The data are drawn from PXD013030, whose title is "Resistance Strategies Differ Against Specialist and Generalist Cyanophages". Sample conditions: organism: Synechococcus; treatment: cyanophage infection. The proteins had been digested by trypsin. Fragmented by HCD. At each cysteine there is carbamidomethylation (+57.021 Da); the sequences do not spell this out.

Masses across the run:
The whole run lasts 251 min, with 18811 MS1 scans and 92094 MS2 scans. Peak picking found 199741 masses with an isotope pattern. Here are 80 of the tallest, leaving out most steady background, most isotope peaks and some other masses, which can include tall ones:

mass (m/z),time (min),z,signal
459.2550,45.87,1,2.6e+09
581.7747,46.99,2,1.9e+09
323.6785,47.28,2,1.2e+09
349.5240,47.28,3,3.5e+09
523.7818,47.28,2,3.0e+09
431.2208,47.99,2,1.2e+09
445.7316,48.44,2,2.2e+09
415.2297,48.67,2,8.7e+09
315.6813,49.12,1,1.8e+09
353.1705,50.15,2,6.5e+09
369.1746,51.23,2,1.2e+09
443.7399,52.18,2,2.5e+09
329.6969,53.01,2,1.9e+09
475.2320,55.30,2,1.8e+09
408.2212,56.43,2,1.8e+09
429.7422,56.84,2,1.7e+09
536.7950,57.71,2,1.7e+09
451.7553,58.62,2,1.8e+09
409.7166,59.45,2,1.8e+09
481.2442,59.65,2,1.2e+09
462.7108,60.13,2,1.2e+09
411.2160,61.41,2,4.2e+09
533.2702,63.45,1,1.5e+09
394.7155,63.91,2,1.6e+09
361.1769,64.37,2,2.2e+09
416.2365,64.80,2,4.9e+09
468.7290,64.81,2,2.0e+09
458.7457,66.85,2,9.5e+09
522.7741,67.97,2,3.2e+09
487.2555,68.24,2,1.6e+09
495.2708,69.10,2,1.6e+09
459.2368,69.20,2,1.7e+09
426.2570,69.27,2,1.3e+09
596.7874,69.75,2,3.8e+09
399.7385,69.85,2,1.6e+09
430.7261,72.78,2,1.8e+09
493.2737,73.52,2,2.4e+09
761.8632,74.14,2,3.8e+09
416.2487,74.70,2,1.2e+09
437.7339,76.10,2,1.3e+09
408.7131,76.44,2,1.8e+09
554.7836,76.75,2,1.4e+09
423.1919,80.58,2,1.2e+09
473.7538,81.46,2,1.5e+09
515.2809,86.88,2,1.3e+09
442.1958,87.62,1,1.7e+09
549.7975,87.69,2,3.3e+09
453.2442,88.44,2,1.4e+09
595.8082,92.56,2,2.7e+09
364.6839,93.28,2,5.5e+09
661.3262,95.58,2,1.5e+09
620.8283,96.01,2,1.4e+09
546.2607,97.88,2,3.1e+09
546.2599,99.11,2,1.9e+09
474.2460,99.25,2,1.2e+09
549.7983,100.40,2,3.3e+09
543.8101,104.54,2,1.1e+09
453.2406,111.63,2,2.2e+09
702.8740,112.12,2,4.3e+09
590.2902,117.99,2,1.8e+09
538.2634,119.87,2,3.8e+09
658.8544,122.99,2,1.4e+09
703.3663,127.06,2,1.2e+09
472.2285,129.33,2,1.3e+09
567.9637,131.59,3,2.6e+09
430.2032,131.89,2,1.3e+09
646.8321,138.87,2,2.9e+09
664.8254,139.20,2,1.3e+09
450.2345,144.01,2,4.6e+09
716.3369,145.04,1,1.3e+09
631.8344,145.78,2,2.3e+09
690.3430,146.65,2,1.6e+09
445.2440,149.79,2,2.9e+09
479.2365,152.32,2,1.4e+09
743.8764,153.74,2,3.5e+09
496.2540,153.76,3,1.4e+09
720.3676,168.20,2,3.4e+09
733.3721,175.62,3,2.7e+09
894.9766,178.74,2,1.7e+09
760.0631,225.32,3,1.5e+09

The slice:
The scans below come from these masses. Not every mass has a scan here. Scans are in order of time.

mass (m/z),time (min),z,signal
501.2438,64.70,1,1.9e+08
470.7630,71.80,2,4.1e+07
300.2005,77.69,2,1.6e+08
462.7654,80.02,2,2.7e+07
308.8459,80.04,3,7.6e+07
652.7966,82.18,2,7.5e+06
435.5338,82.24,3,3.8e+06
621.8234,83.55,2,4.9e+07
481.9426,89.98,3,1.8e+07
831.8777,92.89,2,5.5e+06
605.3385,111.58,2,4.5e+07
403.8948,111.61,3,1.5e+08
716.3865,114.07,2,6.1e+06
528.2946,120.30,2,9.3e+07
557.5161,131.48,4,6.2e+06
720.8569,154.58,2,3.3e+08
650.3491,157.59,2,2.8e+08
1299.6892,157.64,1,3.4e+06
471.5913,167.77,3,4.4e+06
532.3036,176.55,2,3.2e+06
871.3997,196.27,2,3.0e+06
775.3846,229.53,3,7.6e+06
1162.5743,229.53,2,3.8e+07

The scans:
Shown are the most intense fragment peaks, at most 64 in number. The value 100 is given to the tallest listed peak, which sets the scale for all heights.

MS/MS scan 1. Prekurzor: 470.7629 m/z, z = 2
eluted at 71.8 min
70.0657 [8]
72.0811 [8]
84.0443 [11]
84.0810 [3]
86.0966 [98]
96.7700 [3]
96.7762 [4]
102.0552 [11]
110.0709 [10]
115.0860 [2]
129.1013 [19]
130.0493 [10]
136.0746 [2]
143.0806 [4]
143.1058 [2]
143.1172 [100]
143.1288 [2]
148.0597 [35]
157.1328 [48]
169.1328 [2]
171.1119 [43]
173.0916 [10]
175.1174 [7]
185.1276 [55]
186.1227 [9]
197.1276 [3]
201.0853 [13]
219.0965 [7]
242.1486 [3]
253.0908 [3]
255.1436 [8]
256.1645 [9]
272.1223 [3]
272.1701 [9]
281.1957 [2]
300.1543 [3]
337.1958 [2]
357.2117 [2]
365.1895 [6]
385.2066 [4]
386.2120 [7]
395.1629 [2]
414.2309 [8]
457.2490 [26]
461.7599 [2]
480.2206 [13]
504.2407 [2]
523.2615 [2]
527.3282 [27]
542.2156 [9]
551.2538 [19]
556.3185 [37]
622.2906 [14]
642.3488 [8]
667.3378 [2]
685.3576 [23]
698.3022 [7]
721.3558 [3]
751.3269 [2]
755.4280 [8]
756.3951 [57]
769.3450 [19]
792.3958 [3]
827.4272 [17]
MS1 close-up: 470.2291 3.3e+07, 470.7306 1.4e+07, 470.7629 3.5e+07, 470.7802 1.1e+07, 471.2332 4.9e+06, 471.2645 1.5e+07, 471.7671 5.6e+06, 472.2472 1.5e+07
Interpreted peaks:
| m/z | ion |
|---|---|
| 175.1174 | y1 |
| 272.1701 | y2 |
| 386.2120 | y3 |
| 457.2490 | y4 |
| 556.3185 | y5 |
| 685.3576 | y6 |
| 756.3951 | y7 |
| 827.4272 | y8 |
| 185.1276 | b2 |
| 256.1645 | b3 |
| 385.2066 | b4 |
| 255.1436 | y2-NH3 |
| 157.1328 | a2 |
| 357.2117 | a4 |
| 461.7599 | p-H2O^2 |
| 115.0860 | int(AA-CO) |
| 143.0806 | int(AA) |
| 143.1172 | int(VA-CO) |
| 171.1119 | int(VA) |
| 173.0916 | int(AE-CO) |
| 201.0853 | int(AE) |
| 272.1223 | int(AAE) |
| 300.1543 | int(AEV) |
| 70.0657 | immonium P |
| 72.0811 | immonium V |
| 84.0443 | immonium E-H2O |
| 86.0966 | immonium L/I |
| 102.0552 | immonium E |
Ranked matches:
* LAAEVANPR, high, 99%

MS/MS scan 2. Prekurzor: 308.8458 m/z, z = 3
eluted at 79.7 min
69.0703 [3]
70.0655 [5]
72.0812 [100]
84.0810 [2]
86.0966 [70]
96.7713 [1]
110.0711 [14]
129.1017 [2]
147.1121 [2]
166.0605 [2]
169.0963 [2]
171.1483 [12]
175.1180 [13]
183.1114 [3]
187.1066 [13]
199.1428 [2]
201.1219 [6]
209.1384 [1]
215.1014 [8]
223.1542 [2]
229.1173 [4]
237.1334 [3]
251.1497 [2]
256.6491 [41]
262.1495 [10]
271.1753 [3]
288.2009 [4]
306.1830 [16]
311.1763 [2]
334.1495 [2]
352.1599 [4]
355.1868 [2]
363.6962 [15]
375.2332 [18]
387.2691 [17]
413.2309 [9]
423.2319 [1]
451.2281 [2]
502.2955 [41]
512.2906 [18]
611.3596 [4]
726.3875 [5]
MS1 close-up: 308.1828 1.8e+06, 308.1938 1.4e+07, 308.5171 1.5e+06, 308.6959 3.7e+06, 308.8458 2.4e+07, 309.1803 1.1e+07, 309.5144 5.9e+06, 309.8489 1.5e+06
Interpreted peaks:
| m/z | ion |
|---|---|
| 175.1180 | y1 |
| 262.1495 | y2 |
| 375.2332 | y3 |
| 512.2906 | y4 |
| 256.6491 | y4^2 |
| 611.3596 | y5 |
| 306.1830 | y5^2 |
| 726.3875 | y6 |
| 363.6962 | y6^2 |
| 413.2309 | y7^2 |
| 199.1428 | b2 |
| 355.1868 | y6-NH3^2 |
| 171.1483 | a2 |
| 183.1114 | int(IS-H2O) |
| 187.1066 | int(VD-CO) |
| 201.1219 | int(IS) |
| 209.1384 | int(VH-CO) |
| 215.1014 | int(VD) |
| 223.1542 | int(HI-CO) |
| 237.1334 | int(VH) |
| 251.1497 | int(HI) |
| 352.1599 | int(DVH) |
| 451.2281 | int(VDVH) |
| 72.0812 | immonium V |
| 86.0966 | immonium L/I |
| 110.0711 | immonium H |
Ranked matches:
* VVDVHISR, high, 99%

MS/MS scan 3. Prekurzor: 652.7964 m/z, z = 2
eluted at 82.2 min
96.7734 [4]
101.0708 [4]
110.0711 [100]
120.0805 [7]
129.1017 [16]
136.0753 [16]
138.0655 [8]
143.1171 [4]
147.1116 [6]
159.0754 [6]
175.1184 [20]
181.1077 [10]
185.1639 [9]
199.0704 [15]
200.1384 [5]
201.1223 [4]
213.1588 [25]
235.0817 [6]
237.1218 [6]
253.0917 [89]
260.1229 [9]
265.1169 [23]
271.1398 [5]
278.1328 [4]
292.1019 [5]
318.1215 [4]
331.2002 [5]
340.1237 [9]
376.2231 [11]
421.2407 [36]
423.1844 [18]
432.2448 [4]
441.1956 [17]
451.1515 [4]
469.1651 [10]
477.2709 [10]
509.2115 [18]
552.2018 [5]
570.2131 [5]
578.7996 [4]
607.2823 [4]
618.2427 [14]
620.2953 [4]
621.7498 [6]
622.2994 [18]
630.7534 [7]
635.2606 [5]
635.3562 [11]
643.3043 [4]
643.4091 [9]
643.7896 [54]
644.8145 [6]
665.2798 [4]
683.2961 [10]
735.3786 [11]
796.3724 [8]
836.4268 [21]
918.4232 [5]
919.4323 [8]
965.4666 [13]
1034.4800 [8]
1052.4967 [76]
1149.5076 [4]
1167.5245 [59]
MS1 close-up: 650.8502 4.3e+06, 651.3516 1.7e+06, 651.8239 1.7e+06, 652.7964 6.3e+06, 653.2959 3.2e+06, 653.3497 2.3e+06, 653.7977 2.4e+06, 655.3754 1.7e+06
Interpreted peaks:
| m/z | ion |
|---|---|
| 175.1184 | y1 |
| 509.2115 | y4 |
| 622.2994 | y5 |
| 735.3786 | y6 |
| 836.4268 | y7 |
| 965.4666 | y8 |
| 1052.4967 | y9 |
| 1167.5245 | y10 |
| 253.0917 | b2 |
| 340.1237 | b3 |
| 469.1651 | b4 |
| 570.2131 | b5 |
| 683.2961 | b6 |
| 796.3724 | b7 |
| 318.1215 | y2-NH3 |
| 1034.4800 | y9-H2O |
| 1149.5076 | y10-H2O |
| 235.0817 | b2-H2O |
| 451.1515 | b4-H2O |
| 552.2018 | b5-H2O |
| 665.2798 | b6-H2O |
| 643.7896 | p-H2O^2 |
| 201.1223 | int(LS) |
| 110.0711 | immonium H |
Ranked matches:
* HDSETLLSSCR, high, 99%

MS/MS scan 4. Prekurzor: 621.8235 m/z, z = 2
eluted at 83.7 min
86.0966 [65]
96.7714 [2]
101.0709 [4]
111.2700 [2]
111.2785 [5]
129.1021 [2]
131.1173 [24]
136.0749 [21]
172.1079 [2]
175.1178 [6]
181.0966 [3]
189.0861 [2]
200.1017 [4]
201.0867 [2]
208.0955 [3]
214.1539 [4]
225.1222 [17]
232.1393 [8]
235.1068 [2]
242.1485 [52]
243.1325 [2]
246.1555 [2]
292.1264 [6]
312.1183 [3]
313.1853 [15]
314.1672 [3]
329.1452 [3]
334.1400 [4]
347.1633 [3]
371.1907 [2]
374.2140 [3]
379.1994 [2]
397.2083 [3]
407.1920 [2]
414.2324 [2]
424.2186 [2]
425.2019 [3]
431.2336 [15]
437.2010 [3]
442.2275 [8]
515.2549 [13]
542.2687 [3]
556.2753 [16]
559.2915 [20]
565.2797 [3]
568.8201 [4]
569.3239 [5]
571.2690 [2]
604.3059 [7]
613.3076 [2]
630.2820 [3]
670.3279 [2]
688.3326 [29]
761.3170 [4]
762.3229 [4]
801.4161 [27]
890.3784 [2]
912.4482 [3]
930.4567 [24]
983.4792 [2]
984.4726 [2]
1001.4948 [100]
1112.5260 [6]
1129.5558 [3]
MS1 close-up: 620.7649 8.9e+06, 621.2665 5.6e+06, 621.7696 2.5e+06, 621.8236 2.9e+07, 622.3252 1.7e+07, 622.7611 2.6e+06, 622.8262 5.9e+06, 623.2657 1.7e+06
Interpreted peaks:
| m/z | ion |
|---|---|
| 175.1178 | y1 |
| 246.1555 | y2 |
| 374.2140 | y4 |
| 431.2336 | y5 |
| 559.2915 | y6 |
| 688.3326 | y7 |
| 801.4161 | y8 |
| 930.4567 | y9 |
| 1001.4948 | y10 |
| 1129.5558 | y11 |
| 565.2797 | y11^2 |
| 242.1485 | b2 |
| 313.1853 | b3 |
| 442.2275 | b4 |
| 542.2687 | y6-NH3 |
| 670.3279 | y7-H2O |
| 912.4482 | y9-H2O |
| 983.4792 | y10-H2O |
| 984.4726 | y10-NH3 |
| 1112.5260 | y11-NH3 |
| 556.2753 | y11-H2O^2 |
| 225.1222 | b2-NH3 |
| 424.2186 | b4-H2O |
| 425.2019 | b4-NH3 |
| 214.1539 | a2 |
| 414.2324 | a4 |
| 613.3076 | p-NH3^2 |
| 172.1079 | int(QA-CO) |
| 200.1017 | int(QA) |
| 201.0867 | int(AE) |
| 243.1325 | int(EL) |
| 314.1672 | int(AEL) |
| 329.1452 | int(QAE) |
| 371.1907 | int(LEQ) |
| 86.0966 | immonium L/I |
| 101.0709 | immonium Q |
Ranked matches:
* LQAELEQGGAAR, high, 99%

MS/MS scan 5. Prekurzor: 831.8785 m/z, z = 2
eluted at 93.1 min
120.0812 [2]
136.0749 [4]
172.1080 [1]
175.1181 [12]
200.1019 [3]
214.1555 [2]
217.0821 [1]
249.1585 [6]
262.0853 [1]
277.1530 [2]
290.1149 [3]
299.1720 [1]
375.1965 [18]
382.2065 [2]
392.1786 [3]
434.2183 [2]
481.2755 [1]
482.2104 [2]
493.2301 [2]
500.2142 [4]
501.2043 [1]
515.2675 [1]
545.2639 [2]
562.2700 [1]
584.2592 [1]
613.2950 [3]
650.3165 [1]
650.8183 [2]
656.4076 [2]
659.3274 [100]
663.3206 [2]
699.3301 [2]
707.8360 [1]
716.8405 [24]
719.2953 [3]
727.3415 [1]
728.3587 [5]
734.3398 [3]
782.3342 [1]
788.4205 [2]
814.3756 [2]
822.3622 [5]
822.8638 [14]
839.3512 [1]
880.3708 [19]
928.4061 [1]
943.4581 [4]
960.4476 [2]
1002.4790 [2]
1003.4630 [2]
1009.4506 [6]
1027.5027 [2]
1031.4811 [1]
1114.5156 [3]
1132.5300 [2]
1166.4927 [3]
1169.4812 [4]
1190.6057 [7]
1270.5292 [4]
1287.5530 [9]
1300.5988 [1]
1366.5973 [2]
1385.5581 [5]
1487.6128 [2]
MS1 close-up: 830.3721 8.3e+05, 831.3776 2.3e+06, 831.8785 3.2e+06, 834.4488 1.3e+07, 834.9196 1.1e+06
Interpreted peaks:
| m/z | ion |
|---|---|
| 175.1181 | y1 |
| 375.1965 | y3 |
| 734.3398 | y6 |
| 659.3274 | y12^2 |
| 716.8405 | y13^2 |
| 928.4061 | b9 |
| 1287.5530 | b12 |
| 960.4476 | y8-NH3 |
| 1031.4811 | y9-NH3 |
| 1132.5300 | y10-NH3 |
| 650.3165 | y12-H2O^2 |
| 650.8183 | y12-NH3^2 |
| 707.8360 | y13-H2O^2 |
| 1270.5292 | b12-NH3 |
| 822.3622 | p-H2O^2 |
| 822.8638 | p-NH3^2 |
| 120.0812 | immonium F |
Ranked matches:
* NDDPATASRPFDAER picked at isotope +1, fairly high, 90%

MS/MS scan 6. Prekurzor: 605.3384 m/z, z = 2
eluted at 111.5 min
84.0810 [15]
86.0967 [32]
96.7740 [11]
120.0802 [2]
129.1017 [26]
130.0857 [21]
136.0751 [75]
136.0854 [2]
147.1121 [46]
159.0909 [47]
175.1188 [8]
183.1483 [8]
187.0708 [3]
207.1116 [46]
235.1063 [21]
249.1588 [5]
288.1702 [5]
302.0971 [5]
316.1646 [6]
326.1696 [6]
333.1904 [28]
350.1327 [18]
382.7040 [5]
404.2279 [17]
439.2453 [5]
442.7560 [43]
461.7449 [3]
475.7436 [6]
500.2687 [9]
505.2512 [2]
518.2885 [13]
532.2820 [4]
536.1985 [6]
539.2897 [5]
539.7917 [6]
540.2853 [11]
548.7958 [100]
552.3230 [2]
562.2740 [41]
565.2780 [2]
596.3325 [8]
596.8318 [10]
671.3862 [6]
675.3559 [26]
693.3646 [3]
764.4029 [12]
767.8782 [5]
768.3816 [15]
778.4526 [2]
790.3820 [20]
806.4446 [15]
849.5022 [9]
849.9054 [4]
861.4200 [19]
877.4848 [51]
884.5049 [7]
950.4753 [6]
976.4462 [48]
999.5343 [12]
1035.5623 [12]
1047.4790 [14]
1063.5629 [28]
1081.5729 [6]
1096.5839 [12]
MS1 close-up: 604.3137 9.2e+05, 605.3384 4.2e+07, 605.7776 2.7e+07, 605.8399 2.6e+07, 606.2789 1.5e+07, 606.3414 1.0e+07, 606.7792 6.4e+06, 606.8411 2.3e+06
Interpreted peaks:
| m/z | ion |
|---|---|
| 147.1121 | y1 |
| 333.1904 | y2 |
| 404.2279 | y3 |
| 671.3862 | y6 |
| 884.5049 | y8 |
| 442.7560 | y8^2 |
| 999.5343 | y9 |
| 500.2687 | y9^2 |
| 1096.5839 | y10 |
| 548.7958 | y10^2 |
| 326.1696 | b3 |
| 539.2897 | b5 |
| 806.4446 | b8 |
| 877.4848 | b9 |
| 439.2453 | b9^2 |
| 1063.5629 | b10 |
| 532.2820 | b10^2 |
| 129.1017 | y1-H2O |
| 130.0857 | y1-NH3 |
| 316.1646 | y2-NH3 |
| 539.7917 | y10-H2O^2 |
| 540.2853 | y10-NH3^2 |
| 183.1483 | a2 |
| 778.4526 | a8 |
| 1035.5623 | a10 |
| 596.3325 | p-H2O^2 |
| 84.0810 | immonium K-NH3 |
| 86.0967 | immonium L/I |
| 159.0909 | immonium W |
| 596.8318 | p-H2O^2 13C |
Ranked matches:
* LPDGRPAVAWK, high, 99%

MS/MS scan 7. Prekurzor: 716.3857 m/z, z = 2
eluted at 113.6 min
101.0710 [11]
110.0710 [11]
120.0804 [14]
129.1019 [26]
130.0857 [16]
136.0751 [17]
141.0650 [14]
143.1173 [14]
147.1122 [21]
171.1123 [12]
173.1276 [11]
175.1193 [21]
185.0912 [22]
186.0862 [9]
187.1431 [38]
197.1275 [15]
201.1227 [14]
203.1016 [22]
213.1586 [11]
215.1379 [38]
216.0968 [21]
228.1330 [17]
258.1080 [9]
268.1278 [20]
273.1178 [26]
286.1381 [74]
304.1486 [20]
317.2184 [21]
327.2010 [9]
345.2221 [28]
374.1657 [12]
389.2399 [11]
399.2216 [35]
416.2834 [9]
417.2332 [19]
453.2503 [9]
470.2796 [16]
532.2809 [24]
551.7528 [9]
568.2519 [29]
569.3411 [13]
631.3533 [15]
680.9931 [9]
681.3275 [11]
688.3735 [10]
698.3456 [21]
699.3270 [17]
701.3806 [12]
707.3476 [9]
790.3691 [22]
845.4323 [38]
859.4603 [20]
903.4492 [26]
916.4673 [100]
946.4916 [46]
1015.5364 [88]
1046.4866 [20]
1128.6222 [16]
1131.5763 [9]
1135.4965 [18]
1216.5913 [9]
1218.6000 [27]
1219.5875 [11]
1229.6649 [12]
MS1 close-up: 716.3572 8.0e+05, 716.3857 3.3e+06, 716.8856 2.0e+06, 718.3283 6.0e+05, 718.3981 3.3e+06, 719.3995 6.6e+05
Interpreted peaks:
| m/z | ion |
|---|---|
| 147.1122 | y1 |
| 317.2184 | y3 |
| 416.2834 | y4 |
| 845.4323 | y8 |
| 916.4673 | y9 |
| 1015.5364 | y10 |
| 1128.6222 | y11 |
| 1229.6649 | y12 |
| 203.1016 | b2 |
| 304.1486 | b3 |
| 417.2332 | b4 |
| 129.1019 | y1-H2O |
| 130.0857 | y1-NH3 |
| 185.0912 | b2-H2O |
| 286.1381 | b3-H2O |
| 399.2216 | b4-H2O |
| 389.2399 | a4 |
| 258.1080 | int(AEG) |
Ranked matches:
* TTTIVAEGNEVAVK, high, 99%

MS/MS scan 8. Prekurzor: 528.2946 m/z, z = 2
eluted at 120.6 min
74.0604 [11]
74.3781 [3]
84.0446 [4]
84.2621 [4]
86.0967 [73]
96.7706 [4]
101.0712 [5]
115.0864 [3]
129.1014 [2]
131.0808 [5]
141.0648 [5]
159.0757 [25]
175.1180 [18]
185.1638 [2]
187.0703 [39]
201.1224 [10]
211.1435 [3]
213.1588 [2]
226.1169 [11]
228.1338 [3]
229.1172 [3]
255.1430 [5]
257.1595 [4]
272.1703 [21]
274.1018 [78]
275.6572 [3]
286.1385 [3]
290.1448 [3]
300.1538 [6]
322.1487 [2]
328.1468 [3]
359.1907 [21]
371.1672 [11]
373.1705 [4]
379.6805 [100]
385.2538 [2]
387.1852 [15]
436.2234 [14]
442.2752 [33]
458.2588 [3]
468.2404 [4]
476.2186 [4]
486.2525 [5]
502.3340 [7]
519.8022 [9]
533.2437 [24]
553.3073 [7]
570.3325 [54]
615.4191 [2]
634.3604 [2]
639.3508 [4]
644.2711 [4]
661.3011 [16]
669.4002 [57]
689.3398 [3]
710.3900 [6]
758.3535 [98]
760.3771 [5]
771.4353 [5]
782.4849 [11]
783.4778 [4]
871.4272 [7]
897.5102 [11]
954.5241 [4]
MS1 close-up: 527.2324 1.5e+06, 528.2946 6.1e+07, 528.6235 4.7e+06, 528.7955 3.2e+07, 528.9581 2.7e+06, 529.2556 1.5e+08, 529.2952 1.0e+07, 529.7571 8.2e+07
Interpreted peaks:
| m/z | ion |
|---|---|
| 175.1180 | y1 |
| 272.1703 | y2 |
| 385.2538 | y3 |
| 442.2752 | y4 |
| 570.3325 | y5 |
| 669.4002 | y6 |
| 782.4849 | y7 |
| 897.5102 | y8 |
| 954.5241 | y9 |
| 159.0757 | b2 |
| 274.1018 | b3 |
| 387.1852 | b4 |
| 486.2525 | b5 |
| 255.1430 | y2-NH3 |
| 553.3073 | y5-NH3 |
| 141.0648 | b2-H2O |
| 468.2404 | b5-H2O |
| 74.0604 | a1 |
| 131.0808 | a2 |
| 359.1907 | a4 |
| 458.2588 | a5 |
| 185.1638 | int(IV-CO) |
| 201.1224 | int(DI-CO) |
| 211.1435 | int(LP) |
| 213.1588 | int(IV) |
| 228.1338 | int(VQ) |
| 229.1172 | int(DI) |
| 286.1385 | int(GDI) |
| 84.0446 | immonium Q-NH3 |
| 86.0967 | immonium L/I |
| 101.0712 | immonium Q |
Ranked matches:
* TGDIVQGLPR, high, 99%

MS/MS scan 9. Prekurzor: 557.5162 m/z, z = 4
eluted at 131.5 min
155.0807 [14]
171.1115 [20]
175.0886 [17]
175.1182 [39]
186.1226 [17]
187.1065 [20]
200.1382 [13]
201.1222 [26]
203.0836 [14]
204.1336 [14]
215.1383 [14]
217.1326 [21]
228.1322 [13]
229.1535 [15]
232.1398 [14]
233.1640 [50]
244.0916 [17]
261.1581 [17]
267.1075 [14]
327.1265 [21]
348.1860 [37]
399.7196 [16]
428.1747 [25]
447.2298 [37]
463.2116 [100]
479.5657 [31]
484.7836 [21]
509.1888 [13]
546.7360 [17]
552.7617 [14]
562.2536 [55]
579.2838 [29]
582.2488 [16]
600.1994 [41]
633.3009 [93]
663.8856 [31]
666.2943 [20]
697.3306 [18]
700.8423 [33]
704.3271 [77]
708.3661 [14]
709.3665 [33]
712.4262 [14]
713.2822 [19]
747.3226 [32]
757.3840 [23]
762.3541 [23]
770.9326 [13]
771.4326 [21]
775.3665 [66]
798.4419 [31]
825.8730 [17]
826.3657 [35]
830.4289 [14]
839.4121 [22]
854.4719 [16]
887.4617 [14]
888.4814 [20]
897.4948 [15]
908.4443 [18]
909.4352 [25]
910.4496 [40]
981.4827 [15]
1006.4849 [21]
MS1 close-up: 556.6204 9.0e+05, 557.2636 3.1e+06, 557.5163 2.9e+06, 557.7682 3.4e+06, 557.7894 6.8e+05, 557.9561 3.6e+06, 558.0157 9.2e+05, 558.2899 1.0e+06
Interpreted peaks:
| m/z | ion |
|---|---|
| 204.1336 | y2 |
| 348.1860 | y4 |
| 463.2116 | y5 |
| 762.3541 | y8 |
| 909.4352 | y9 |
| 1006.4849 | y10 |
| 700.8423 | y13^2 |
| 757.3840 | y14^2 |
| 600.1994 | b5 |
| 713.2822 | b6 |
| 826.3657 | b7 |
| 546.7360 | b9^2 |
| 825.8730 | b14^2 |
| 186.1226 | y2-H2O |
| 187.1065 | y2-NH3 |
| 552.7617 | p-H2O^4 |
Ranked matches:
* HGMNCLLHEKPFEGIN(+0.98)GSGK picked at isotope +1, fairly high, 85%
* something unlisted, very low, 15%

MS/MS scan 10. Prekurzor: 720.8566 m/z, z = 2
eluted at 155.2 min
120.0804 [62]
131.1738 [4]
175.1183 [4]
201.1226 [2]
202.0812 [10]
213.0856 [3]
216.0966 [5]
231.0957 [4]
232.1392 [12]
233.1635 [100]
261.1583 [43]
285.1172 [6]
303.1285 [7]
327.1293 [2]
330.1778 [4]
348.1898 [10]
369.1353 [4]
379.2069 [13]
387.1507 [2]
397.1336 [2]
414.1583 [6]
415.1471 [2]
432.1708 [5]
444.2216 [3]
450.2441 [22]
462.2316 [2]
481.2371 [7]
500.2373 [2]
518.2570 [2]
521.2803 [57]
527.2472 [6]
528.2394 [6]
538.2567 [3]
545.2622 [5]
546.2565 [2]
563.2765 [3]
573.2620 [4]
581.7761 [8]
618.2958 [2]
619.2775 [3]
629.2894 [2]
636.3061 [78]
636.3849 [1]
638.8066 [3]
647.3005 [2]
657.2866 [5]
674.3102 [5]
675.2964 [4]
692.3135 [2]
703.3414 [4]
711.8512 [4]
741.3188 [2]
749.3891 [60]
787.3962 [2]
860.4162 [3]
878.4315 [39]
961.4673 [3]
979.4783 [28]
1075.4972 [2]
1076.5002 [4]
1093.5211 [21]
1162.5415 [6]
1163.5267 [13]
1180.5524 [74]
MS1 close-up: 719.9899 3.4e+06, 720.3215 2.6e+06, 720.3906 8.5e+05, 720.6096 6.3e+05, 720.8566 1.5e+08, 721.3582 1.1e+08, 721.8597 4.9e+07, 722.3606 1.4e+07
Interpreted peaks:
| m/z | ion |
|---|---|
| 175.1183 | y1 |
| 232.1392 | y2 |
| 379.2069 | y3 |
| 450.2441 | y4 |
| 521.2803 | y5 |
| 636.3061 | y6 |
| 749.3891 | y7 |
| 878.4315 | y8 |
| 979.4783 | y9 |
| 1093.5211 | y10 |
| 1180.5524 | y11 |
| 261.1583 | b2 |
| 348.1898 | b3 |
| 462.2316 | b4 |
| 563.2765 | b5 |
| 619.2775 | y6-NH3 |
| 860.4162 | y8-H2O |
| 961.4673 | y9-H2O |
| 481.2371 | y9-H2O^2 |
| 1076.5002 | y10-NH3 |
| 538.2567 | y10-H2O^2 |
| 1162.5415 | y11-H2O |
| 1163.5267 | y11-NH3 |
| 581.7761 | y11-H2O^2 |
| 638.8066 | y12-NH3^2 |
| 330.1778 | b3-H2O |
| 444.2216 | b4-H2O |
| 546.2565 | b5-NH3 |
| 674.3102 | b6-H2O |
| 675.2964 | b6-NH3 |
| 787.3962 | b7-H2O |
| 233.1635 | a2 |
| 711.8512 | p-H2O^2 |
| 201.1226 | int(LS) |
| 202.0812 | int(SN) |
| 213.0856 | int(TE-H2O) |
| 216.0966 | int(NT) |
| 231.0957 | int(TE) |
| 285.1172 | int(SNT-H2O) |
| 303.1285 | int(SNT) |
| 432.1708 | int(SNTE) |
| 120.0804 | immonium F |
Ranked matches:
* FLSNTELN(+0.98)AAFGR, high, 99%

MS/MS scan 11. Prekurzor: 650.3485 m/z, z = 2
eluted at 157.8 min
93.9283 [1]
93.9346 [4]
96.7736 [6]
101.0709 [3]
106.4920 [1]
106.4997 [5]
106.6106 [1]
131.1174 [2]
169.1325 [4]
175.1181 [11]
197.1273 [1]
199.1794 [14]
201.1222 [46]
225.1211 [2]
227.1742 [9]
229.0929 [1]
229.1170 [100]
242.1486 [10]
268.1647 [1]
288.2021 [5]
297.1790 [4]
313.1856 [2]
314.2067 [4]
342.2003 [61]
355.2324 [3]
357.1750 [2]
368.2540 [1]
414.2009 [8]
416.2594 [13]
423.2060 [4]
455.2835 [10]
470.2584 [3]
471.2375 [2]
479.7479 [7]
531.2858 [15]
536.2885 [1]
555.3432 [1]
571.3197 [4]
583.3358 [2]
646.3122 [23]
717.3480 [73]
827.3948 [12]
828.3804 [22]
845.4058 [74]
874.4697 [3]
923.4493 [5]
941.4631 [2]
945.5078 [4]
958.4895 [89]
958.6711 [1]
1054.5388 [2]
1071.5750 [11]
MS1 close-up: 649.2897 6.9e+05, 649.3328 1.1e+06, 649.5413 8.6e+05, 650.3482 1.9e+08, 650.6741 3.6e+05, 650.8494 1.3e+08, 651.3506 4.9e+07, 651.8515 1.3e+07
Interpreted peaks:
| m/z | ion |
|---|---|
| 175.1181 | y1 |
| 288.2021 | y2 |
| 416.2594 | y3 |
| 531.2858 | y4 |
| 646.3122 | y5 |
| 717.3480 | y6 |
| 845.4058 | y7 |
| 423.2060 | y7^2 |
| 958.4895 | y8 |
| 479.7479 | y8^2 |
| 1071.5750 | y9 |
| 536.2885 | y9^2 |
| 229.1170 | b2 |
| 342.2003 | b3 |
| 455.2835 | b4 |
| 583.3358 | b5 |
| 827.3948 | y7-H2O |
| 828.3804 | y7-NH3 |
| 414.2009 | y7-H2O^2 |
| 941.4631 | y8-NH3 |
| 471.2375 | y8-NH3^2 |
| 1054.5388 | y9-NH3 |
| 201.1222 | a2 |
| 314.2067 | a3 |
| 555.3432 | a5 |
| 199.1794 | int(LI-CO) |
| 227.1742 | int(LI) |
| 242.1486 | int(LQ) |
| 313.1856 | int(LQA) |
| 355.2324 | int(ILQ) |
| 357.1750 | int(DQL) |
| 101.0709 | immonium Q |
Ranked matches:
* DLILQADDQLR, high, 99%

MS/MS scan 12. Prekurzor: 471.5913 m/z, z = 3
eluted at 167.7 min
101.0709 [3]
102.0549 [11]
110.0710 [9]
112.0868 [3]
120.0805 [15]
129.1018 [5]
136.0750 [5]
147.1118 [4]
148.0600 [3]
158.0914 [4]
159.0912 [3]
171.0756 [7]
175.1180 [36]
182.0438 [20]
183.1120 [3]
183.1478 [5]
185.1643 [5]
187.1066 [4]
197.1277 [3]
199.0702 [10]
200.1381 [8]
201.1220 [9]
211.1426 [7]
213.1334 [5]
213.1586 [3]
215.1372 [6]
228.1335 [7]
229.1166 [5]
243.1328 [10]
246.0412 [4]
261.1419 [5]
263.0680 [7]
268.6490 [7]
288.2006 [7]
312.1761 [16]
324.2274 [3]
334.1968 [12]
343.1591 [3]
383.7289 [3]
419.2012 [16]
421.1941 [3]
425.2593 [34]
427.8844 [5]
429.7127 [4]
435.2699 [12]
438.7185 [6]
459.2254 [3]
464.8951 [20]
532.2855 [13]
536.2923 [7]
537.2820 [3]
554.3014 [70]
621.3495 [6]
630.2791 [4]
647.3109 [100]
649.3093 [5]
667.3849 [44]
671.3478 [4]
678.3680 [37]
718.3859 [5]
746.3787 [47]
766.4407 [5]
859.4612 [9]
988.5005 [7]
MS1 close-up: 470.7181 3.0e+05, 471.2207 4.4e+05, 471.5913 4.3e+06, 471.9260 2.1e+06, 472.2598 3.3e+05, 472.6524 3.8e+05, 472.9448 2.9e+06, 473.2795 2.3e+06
Interpreted peaks: none made
Ranked matches: not identified

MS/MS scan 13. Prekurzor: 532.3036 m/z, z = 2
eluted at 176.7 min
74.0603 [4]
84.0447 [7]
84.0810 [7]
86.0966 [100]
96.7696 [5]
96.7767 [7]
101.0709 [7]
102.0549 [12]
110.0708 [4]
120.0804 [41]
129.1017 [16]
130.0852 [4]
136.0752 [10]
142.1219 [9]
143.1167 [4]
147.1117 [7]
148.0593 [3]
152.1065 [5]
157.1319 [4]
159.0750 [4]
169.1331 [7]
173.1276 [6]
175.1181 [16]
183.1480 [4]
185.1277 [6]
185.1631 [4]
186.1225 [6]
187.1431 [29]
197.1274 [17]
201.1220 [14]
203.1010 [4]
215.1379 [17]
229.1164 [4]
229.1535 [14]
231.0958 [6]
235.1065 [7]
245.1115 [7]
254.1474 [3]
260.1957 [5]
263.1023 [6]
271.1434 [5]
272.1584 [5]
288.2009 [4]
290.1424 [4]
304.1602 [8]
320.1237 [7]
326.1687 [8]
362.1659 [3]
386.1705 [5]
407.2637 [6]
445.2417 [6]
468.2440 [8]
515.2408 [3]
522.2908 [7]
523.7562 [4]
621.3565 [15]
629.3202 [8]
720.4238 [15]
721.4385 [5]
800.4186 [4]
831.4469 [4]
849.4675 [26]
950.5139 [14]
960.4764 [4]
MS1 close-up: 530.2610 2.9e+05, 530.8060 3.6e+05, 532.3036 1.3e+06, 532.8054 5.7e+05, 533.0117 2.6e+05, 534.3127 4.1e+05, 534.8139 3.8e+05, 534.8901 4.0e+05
Interpreted peaks:
| m/z | ion |
|---|---|
| 147.1117 | y1 |
| 260.1957 | y2 |
| 407.2637 | y3 |
| 522.2908 | y4 |
| 621.3565 | y5 |
| 720.4238 | y6 |
| 849.4675 | y7 |
| 950.5139 | y8 |
| 215.1379 | b2 |
| 129.1017 | y1-H2O |
| 130.0852 | y1-NH3 |
| 197.1274 | b2-H2O |
| 326.1687 | b3-H2O |
| 187.1431 | a2 |
| 201.1220 | int(EV-CO) |
| 203.1010 | int(TE-CO) |
| 229.1164 | int(EV) |
| 231.0958 | int(TE) |
| 235.1065 | int(DF-CO) |
| 263.1023 | int(DF) |
| 74.0603 | immonium T |
| 84.0447 | immonium E-H2O |
| 84.0810 | immonium K-NH3 |
| 86.0966 | immonium L/I |
| 102.0549 | immonium E |
| 120.0804 | immonium F |
Ranked matches:
* LTEVVDFLK, high, 99%

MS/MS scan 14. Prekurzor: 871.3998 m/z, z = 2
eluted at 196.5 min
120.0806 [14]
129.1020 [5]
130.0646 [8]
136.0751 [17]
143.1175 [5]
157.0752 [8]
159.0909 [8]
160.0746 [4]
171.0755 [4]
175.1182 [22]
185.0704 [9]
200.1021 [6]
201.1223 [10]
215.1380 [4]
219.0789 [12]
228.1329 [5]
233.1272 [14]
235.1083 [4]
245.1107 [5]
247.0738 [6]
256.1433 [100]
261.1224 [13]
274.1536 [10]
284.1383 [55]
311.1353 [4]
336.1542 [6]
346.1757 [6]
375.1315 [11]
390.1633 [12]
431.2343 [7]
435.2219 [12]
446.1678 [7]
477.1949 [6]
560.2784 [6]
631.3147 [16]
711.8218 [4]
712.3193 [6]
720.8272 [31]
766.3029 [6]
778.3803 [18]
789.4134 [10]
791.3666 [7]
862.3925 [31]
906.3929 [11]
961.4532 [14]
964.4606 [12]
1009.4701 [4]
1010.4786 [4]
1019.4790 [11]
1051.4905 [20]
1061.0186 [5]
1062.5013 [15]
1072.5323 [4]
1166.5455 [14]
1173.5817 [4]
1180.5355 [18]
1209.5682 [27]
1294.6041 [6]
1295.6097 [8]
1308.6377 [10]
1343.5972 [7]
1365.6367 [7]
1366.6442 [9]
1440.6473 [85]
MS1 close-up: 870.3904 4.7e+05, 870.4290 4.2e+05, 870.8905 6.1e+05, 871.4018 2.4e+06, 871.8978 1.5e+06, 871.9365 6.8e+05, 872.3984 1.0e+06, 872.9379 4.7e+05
Interpreted peaks:
| m/z | ion |
|---|---|
| 175.1182 | y1 |
| 791.3666 | y6 |
| 906.3929 | y7 |
| 1019.4790 | y8 |
| 1166.5455 | y9 |
| 1294.6041 | y10 |
| 1365.6367 | y11 |
| 247.0738 | b2 |
| 375.1315 | b3 |
| 446.1678 | b4 |
| 219.0789 | a2 |
| 120.0806 | immonium F |
| 1295.6097 | y10 13C |
| 1366.6442 | y11 13C |
Ranked matches:
* DMQAQFLDNMELER picked at isotope +2, fairly high, 90%

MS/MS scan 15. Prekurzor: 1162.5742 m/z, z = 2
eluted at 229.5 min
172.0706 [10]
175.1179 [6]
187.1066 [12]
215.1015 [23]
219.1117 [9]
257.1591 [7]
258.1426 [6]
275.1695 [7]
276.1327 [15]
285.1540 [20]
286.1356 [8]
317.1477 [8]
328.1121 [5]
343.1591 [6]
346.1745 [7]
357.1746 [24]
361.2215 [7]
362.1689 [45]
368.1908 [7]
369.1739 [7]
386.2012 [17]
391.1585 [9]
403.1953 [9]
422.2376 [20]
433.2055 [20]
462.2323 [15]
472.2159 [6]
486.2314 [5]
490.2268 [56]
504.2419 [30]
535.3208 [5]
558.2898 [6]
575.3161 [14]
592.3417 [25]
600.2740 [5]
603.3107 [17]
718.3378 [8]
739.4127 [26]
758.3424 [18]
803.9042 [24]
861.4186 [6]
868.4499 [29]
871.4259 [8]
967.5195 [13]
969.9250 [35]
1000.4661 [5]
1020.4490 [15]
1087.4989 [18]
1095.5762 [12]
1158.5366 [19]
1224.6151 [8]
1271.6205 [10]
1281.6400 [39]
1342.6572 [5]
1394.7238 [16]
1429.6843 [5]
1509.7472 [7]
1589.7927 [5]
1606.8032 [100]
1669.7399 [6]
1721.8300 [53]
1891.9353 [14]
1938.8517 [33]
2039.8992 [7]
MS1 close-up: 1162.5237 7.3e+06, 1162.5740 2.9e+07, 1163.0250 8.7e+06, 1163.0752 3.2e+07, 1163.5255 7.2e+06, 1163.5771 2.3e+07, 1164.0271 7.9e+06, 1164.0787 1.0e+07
Interpreted peaks: none made
Ranked matches: no reliable match

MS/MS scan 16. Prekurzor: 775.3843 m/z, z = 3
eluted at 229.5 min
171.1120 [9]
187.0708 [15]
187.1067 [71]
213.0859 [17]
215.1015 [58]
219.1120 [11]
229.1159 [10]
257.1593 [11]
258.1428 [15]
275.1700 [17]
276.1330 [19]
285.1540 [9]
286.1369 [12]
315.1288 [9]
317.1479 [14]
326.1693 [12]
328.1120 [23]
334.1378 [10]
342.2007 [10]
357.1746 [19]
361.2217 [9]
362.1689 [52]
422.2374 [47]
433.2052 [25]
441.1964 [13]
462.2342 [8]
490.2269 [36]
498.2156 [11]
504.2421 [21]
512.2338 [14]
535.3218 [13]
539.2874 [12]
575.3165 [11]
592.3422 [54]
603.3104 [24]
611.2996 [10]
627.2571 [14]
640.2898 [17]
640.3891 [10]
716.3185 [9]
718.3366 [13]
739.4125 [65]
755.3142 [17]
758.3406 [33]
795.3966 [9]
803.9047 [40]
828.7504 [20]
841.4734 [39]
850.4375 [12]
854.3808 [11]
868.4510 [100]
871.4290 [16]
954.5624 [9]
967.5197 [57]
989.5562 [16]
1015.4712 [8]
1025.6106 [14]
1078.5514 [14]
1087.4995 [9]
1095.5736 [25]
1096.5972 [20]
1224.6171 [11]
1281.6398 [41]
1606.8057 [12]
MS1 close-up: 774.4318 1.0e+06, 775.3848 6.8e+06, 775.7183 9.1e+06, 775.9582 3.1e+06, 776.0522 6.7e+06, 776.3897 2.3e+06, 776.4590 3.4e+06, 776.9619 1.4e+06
Interpreted peaks: none made
Ranked matches: none found

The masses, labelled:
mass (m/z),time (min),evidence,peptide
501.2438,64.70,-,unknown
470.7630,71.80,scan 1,LAAEVANPR
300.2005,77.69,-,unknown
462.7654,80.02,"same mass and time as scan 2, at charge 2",VVDVHISR
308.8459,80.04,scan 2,VVDVHISR
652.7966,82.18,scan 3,HDSETLLSSCR
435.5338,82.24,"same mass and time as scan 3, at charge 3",HDSETLLSSCR
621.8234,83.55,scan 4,LQAELEQGGAAR
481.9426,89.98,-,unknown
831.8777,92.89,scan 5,NDDPATASRPFDAER picked at isotope +1
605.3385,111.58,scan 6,LPDGRPAVAWK
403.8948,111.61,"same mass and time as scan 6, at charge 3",LPDGRPAVAWK
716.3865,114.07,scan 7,TTTIVAEGNEVAVK
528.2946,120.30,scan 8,TGDIVQGLPR
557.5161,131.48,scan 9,HGMNCLLHEKPFEGIN(+0.98)GSGK picked at isotope +1
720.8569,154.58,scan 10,FLSNTELN(+0.98)AAFGR
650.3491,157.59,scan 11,DLILQADDQLR
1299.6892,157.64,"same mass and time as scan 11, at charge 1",DLILQADDQLR
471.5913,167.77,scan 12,unknown
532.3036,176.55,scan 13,LTEVVDFLK
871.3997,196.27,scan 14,DMQAQFLDNMELER picked at isotope +2
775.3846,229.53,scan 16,unknown
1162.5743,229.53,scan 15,unknown